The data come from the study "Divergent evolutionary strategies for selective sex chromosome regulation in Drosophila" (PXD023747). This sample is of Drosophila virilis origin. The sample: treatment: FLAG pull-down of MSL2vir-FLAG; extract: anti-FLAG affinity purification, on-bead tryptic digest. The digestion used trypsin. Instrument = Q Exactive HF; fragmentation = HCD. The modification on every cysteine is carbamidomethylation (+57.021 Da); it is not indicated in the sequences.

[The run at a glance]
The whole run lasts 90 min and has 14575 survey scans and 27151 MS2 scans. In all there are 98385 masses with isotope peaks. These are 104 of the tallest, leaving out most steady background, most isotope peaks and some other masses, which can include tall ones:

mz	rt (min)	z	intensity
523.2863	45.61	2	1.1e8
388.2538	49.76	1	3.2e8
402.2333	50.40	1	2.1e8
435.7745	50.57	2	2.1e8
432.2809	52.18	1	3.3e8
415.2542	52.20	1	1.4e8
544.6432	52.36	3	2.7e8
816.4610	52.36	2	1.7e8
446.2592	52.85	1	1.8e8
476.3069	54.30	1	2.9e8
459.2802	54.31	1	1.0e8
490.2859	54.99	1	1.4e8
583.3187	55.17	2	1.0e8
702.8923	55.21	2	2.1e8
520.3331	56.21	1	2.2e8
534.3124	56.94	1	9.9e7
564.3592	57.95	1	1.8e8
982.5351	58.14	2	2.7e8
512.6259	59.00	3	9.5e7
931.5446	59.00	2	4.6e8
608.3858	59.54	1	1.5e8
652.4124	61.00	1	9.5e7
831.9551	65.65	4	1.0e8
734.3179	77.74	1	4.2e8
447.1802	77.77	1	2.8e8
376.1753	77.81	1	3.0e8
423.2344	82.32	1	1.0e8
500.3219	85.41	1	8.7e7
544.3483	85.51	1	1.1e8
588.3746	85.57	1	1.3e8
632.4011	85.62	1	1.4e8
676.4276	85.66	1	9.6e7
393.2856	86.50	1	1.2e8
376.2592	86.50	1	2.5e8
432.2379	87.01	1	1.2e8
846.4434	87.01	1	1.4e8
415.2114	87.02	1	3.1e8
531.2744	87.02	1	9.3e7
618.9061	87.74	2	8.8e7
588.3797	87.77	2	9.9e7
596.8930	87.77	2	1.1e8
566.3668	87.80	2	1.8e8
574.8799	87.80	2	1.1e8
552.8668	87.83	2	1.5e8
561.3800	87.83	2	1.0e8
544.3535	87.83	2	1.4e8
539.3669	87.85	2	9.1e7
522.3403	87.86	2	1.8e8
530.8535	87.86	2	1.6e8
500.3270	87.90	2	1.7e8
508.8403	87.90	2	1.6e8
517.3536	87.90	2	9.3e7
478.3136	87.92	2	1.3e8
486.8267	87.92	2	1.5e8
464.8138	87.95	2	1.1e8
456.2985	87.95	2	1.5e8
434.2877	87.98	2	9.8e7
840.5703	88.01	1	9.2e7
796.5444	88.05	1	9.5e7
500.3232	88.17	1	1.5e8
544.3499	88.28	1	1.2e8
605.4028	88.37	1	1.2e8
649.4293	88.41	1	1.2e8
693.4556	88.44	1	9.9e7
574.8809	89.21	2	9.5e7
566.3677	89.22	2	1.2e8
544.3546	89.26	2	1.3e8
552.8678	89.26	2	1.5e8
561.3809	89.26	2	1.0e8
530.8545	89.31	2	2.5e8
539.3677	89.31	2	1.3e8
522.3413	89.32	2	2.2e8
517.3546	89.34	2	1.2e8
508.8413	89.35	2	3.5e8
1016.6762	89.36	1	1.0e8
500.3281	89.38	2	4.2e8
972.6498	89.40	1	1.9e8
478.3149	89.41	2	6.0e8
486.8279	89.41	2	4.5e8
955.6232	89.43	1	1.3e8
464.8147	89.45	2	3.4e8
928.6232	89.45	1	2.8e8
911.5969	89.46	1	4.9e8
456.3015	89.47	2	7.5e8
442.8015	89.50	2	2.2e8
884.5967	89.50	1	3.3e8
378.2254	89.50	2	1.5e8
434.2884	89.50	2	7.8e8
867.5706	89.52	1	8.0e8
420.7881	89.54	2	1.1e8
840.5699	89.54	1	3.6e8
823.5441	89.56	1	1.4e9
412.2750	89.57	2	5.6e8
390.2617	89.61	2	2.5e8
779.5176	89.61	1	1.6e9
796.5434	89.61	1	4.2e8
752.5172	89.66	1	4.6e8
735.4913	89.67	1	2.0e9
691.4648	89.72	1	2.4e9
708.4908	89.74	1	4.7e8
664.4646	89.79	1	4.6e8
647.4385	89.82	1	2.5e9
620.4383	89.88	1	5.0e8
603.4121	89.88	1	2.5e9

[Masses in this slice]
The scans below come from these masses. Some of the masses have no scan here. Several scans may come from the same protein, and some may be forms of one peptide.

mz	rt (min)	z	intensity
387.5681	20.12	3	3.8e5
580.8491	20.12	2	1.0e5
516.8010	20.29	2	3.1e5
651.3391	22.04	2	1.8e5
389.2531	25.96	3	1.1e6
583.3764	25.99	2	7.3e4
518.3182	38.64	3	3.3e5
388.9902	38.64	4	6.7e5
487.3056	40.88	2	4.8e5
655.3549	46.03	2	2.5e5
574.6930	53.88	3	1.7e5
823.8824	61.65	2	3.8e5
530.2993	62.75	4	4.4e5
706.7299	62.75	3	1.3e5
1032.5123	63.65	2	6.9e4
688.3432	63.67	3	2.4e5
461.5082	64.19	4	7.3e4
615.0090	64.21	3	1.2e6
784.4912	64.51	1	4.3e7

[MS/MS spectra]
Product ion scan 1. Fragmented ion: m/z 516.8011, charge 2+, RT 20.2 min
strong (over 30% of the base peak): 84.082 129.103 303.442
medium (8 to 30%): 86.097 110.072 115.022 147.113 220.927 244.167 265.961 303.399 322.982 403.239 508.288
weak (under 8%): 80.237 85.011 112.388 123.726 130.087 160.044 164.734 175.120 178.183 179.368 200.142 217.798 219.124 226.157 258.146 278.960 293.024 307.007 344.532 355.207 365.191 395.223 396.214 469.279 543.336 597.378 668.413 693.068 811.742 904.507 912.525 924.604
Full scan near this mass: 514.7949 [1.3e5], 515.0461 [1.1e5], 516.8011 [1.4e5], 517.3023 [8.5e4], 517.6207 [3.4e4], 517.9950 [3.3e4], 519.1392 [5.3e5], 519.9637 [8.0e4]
Ion assignments:
imm(K-NH3): 84.082
imm(L/I): 86.097
imm(H): 110.072
y1-H2O: 129.103
y1-NH3: 130.087
y1: 147.113
a2: 200.142
y2-H2O: 226.157
y2: 244.167
b3: 365.191
b7++: 395.223
y7++: 403.239
y4: 469.279
parent-NH3++: 508.288
y5: 597.378
y6: 668.413
Sequence: LNHAKPQPK (95%)

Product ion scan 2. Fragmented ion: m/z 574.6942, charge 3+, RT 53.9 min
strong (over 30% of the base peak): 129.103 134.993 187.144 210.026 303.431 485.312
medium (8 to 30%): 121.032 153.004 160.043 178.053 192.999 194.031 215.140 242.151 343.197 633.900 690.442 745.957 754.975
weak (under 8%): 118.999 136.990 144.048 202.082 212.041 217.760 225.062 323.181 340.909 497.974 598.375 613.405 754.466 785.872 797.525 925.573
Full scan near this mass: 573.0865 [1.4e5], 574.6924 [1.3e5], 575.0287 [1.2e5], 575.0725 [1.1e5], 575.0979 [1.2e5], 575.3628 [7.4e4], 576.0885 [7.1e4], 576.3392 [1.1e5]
Ion assignments:
y1-H2O: 129.103
a2: 187.144
b2: 215.140
b3: 343.197
y4: 485.312
y11++: 598.375
y5: 613.405
y12++: 633.900
y13++: 690.442
y14-NH3++: 745.957
y14++: 754.466
y7: 797.525
y8: 925.573
Sequence: TLQLAAAKQLAKPLQK (99%)

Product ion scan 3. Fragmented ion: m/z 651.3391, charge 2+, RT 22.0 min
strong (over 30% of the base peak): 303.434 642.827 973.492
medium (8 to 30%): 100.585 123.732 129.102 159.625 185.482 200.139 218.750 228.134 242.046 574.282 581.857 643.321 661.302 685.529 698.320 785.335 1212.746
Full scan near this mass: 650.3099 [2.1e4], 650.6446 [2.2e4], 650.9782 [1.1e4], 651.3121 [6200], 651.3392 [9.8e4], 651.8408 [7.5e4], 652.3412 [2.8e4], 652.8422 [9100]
Ion assignments:
y1-H2O: 129.102
a2: 200.139
b2: 228.134
y5: 574.282
parent-NH3++: 642.827
y6: 661.302
y9: 973.492
Sequence: QVTPSKSPDQSK (90%)

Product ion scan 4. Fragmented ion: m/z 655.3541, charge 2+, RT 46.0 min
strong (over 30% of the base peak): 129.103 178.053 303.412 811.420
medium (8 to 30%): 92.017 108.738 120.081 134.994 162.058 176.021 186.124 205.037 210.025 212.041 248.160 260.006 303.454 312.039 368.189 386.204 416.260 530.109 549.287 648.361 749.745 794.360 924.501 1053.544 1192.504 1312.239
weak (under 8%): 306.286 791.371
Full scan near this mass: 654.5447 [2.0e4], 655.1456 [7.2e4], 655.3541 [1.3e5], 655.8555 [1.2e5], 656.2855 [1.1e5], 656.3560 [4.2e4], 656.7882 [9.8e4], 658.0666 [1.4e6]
Ion assignments:
y1-H2O: 129.103
y2: 248.160
b4-H2O: 368.189
b4: 386.204
y5: 549.287
y6: 648.361
y7: 811.420
y8: 924.501
y9: 1053.544
Sequence: AGKEIYVSDVTK (99%)

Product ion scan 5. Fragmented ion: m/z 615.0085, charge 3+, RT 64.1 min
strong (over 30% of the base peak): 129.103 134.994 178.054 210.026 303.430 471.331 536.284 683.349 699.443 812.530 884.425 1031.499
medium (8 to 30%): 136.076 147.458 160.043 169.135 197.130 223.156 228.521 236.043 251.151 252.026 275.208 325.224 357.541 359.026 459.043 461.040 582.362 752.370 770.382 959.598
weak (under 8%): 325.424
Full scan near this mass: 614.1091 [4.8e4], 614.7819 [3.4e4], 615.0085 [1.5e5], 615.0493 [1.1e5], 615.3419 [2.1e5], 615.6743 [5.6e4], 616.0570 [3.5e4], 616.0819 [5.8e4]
Ion assignments:
y1-H2O: 129.103
internal-PV-CO: 169.135
internal-PV: 197.130
a2: 223.156
b2: 251.151
y2: 275.208
internal-PVK: 325.224
y4: 471.331
b5: 536.284
y5-H2O: 582.362
b6: 683.349
y6: 699.443
b7-H2O: 752.370
b7: 770.382
y7: 812.530
b8: 884.425
y8: 959.598
b9: 1031.499
Sequence: HLGLDFSNFIVEPVKK (99%)

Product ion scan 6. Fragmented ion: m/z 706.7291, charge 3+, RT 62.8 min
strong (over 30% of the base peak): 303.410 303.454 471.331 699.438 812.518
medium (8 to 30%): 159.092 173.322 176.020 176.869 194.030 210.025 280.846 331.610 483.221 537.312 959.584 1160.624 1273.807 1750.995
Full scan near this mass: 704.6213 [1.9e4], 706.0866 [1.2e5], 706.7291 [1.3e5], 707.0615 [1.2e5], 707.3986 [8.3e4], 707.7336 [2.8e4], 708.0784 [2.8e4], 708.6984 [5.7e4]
Compared with scan 5, the neutral mass is about 275.16 Da heavier. The peaks in common include that scan's y4, y6, y7 and y8.
Ion assignments:
y4: 471.331
y9++: 537.312
y6: 699.438
y7: 812.518
y8: 959.584
Sequence: FKHLGLDFSNFIVEPVKK (90%)

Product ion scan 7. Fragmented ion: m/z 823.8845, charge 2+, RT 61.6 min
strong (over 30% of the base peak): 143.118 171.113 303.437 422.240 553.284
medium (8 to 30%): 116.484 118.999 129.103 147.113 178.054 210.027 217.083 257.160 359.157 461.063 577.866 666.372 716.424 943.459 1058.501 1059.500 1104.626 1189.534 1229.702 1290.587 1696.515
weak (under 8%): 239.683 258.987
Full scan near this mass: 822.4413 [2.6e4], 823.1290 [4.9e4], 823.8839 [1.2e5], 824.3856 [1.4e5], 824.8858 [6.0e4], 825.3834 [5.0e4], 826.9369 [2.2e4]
Ion assignments:
y1-H2O: 129.103
a2: 143.118
y1: 147.113
b2: 171.113
internal-DT: 217.083
y2-H2O: 257.160
internal-AADT: 359.157
y3: 422.240
y4: 553.284
y5: 666.372
y7: 943.459
y8: 1058.501
y8 M+1: 1059.500
y9: 1189.534
y10: 1290.587
Sequence: VAADTMDNYLMFQK (99%)

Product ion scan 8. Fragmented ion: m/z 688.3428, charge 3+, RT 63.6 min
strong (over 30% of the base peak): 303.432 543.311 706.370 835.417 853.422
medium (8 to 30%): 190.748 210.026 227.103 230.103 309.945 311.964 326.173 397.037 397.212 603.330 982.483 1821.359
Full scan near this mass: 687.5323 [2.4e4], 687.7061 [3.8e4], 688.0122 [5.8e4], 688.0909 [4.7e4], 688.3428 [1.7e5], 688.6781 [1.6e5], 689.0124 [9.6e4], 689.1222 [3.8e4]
Ion assignments:
internal-PE: 227.103
y5: 543.311
y6: 706.370
y7: 835.417
b9: 853.422
y8: 982.483
Sequence: TGGSKGFAFVEFEYPEVAK (90%)

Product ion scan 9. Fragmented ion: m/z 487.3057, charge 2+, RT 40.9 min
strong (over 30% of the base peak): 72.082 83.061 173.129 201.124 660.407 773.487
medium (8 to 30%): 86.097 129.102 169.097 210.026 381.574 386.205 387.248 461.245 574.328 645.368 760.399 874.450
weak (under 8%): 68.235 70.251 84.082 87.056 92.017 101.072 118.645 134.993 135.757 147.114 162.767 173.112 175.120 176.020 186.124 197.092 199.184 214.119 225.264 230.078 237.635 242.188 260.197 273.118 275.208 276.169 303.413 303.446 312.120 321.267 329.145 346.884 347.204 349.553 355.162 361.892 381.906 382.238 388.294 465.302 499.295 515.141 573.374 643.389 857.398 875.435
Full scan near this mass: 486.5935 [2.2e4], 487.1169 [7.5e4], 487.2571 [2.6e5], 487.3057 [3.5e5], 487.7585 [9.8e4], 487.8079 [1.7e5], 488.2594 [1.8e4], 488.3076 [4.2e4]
Ion assignments:
imm(V): 72.082
imm(K-NH3): 84.082
imm(L/I): 86.097
imm(Q): 101.072
y1-H2O: 129.102
y1: 147.114
a2: 173.129
b2: 201.124
internal-LK: 242.188
internal-SGQ: 273.118
y2: 275.208
internal-ISGQ: 386.205
y7++: 387.248
y3: 388.294
y5: 573.374
y6: 660.407
y7: 773.487
Sequence: TVISGQLKK (80%) or another sequence or form (20%)
Apparently also in the isolation window: VNDALNATR [z=2] - y1 175.120, b2 214.119, y2 276.169, b3 329.145, y3 347.204, y4 461.245, y5 574.328, y6 645.368, y7 760.399

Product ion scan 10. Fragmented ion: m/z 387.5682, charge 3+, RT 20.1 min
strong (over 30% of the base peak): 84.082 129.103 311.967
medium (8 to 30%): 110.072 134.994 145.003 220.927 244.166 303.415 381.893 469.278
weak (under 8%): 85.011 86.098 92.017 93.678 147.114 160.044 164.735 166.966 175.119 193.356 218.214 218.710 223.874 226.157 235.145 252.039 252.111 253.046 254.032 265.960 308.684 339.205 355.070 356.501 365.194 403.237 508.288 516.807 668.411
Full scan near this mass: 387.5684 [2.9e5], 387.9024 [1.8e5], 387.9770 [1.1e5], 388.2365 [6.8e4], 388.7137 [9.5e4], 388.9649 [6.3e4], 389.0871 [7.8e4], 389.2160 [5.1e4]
Relative to scan 1, the neutral mass is about 128.10 Da heavier. Shared peaks include scan 1's y1, y2, y4, y6 and y7++.
Ion assignments:
imm(K-NH3): 84.082
imm(L/I): 86.098
imm(H): 110.072
y1-H2O: 129.103
y1: 147.114
y2-H2O: 226.157
y4++: 235.145
y2: 244.166
b3-NH3: 339.205
internal-LNH: 365.194
parent-NH3+++: 381.893
y7++: 403.237
y4: 469.278
y9-NH3++: 508.288
y9++: 516.807
y6: 668.411
Sequence: KLNHAKPQPK (99%)

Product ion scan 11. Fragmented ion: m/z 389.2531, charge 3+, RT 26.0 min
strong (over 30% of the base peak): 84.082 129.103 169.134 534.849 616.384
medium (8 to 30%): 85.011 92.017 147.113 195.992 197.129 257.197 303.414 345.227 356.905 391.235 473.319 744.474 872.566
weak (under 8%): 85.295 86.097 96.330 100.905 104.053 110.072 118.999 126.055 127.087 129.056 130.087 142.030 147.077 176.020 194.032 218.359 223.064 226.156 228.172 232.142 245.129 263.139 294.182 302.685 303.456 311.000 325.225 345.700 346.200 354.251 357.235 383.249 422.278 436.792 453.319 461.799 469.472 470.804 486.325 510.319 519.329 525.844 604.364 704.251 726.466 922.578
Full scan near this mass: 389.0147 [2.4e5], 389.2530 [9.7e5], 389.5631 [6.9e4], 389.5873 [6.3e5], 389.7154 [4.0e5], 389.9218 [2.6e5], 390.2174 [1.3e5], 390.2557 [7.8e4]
Ion assignments:
imm(K-NH3): 84.082
y1-H2O: 129.103
y1-NH3: 130.087
y1: 147.113
b3: 294.182
internal-PVK: 325.225
internal-KKP: 354.251
y9+++: 356.905
parent-H2O+++: 383.249
y3: 391.235
b4: 422.278
b8++: 436.792
internal-PVKK: 453.319
y8++: 486.325
b9++: 510.319
y4: 519.329
y9++: 534.849
y5: 616.384
y6: 744.474
b8: 872.566
Sequence: PPVKKPKPFK (99%)

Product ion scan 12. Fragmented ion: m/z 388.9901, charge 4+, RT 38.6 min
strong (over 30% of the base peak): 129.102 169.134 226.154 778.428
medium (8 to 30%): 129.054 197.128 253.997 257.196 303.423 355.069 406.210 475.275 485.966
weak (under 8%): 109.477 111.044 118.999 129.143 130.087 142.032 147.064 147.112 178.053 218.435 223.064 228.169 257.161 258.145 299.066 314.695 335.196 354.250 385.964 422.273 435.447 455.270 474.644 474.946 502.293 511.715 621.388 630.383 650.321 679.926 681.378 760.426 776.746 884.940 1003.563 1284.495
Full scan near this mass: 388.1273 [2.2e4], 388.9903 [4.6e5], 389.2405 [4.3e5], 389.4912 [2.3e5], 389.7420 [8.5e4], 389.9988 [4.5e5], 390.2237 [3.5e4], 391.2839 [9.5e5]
Relative to scan 11, this peptide measures about 387.19 Da heavier. Shared peaks include scan 11's b4 and y1. Shifted by that mass, divided by the ion's charge: scan 11's y3 to 778.428 (y6 here), y5 to 1003.563 (y8 here), y8++ to 679.926 (y11++ here), y9+++ to 485.966 (y12+++ here).
Ion assignments:
y1-H2O: 129.102
y1-NH3: 130.087
y1: 147.112
y2-H2O: 257.161
y2-NH3: 258.145
y8+++: 335.196
internal-KKP: 354.250
y3: 406.210
b4: 422.273
y12+++: 485.966
y8++: 502.293
y10++: 630.383
y11++: 679.926
y5: 681.378
y6: 778.428
y8: 1003.563
Sequence: PPVKKPKPFKMQK (99%)

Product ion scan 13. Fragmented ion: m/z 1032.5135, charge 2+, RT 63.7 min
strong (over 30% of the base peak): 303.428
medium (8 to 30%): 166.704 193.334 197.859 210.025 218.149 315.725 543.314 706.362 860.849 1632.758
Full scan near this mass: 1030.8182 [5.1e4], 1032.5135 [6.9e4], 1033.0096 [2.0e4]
Ion assignments:
y2: 218.149
y5: 543.314
b8: 706.362
Sequence: TGGSKGFAFVEFEYPEVAK with an M+1 precursor (60%) or another sequence or form (40%)

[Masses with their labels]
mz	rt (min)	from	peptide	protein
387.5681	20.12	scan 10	KLNHAKPQPK	RRM domain-containing protein (B4M178)
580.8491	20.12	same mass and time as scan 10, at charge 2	KLNHAKPQPK	RRM domain-containing protein (B4M178)
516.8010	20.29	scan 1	LNHAKPQPK	RRM domain-containing protein (B4M178)
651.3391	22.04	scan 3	QVTPSKSPDQSK	RRM domain-containing protein (B4M178)
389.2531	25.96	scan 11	PPVKKPKPFK	RRM domain-containing protein (B4M178)
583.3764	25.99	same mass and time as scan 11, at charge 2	PPVKKPKPFK	RRM domain-containing protein (B4M178)
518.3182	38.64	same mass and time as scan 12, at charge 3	PPVKKPKPFKMQK	RRM domain-containing protein (B4M178)
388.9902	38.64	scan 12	PPVKKPKPFKMQK	RRM domain-containing protein (B4M178)
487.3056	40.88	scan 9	TVISGQLKK (uncertain)	RRM domain-containing protein (B4M178), if the peptide is right
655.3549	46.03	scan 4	AGKEIYVSDVTK	RRM domain-containing protein (B4M178)
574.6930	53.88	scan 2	TLQLAAAKQLAKPLQK	RRM domain-containing protein (B4M178)
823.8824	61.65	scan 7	VAADTMDNYLMFQK	RRM domain-containing protein (B4M178)
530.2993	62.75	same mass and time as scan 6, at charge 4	FKHLGLDFSNFIVEPVKK	RRM domain-containing protein (B4M178)
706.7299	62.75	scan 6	FKHLGLDFSNFIVEPVKK	RRM domain-containing protein (B4M178)
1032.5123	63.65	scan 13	TGGSKGFAFVEFEYPEVAK with an M+1 precursor (uncertain)	RRM domain-containing protein (B4M178), if the peptide is right
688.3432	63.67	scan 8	TGGSKGFAFVEFEYPEVAK	RRM domain-containing protein (B4M178)
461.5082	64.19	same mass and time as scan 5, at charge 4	HLGLDFSNFIVEPVKK	RRM domain-containing protein (B4M178)
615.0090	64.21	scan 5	HLGLDFSNFIVEPVKK	RRM domain-containing protein (B4M178)
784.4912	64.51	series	probably an ethoxylated polymer, in a series with steps of C2H4O	-

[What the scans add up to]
- Scans 1, 2, 3, 4, 5, 6, 7, 8, 10, 11 and 12: 11 peptides of RRM domain-containing protein (Dvir\GJ23050, B4M178). These scans cover residues 2-26, 36-45, 88-120, 148-159, 194-211 and 343-358 of its 366 residues. Scans 9 and 13 may belong here too.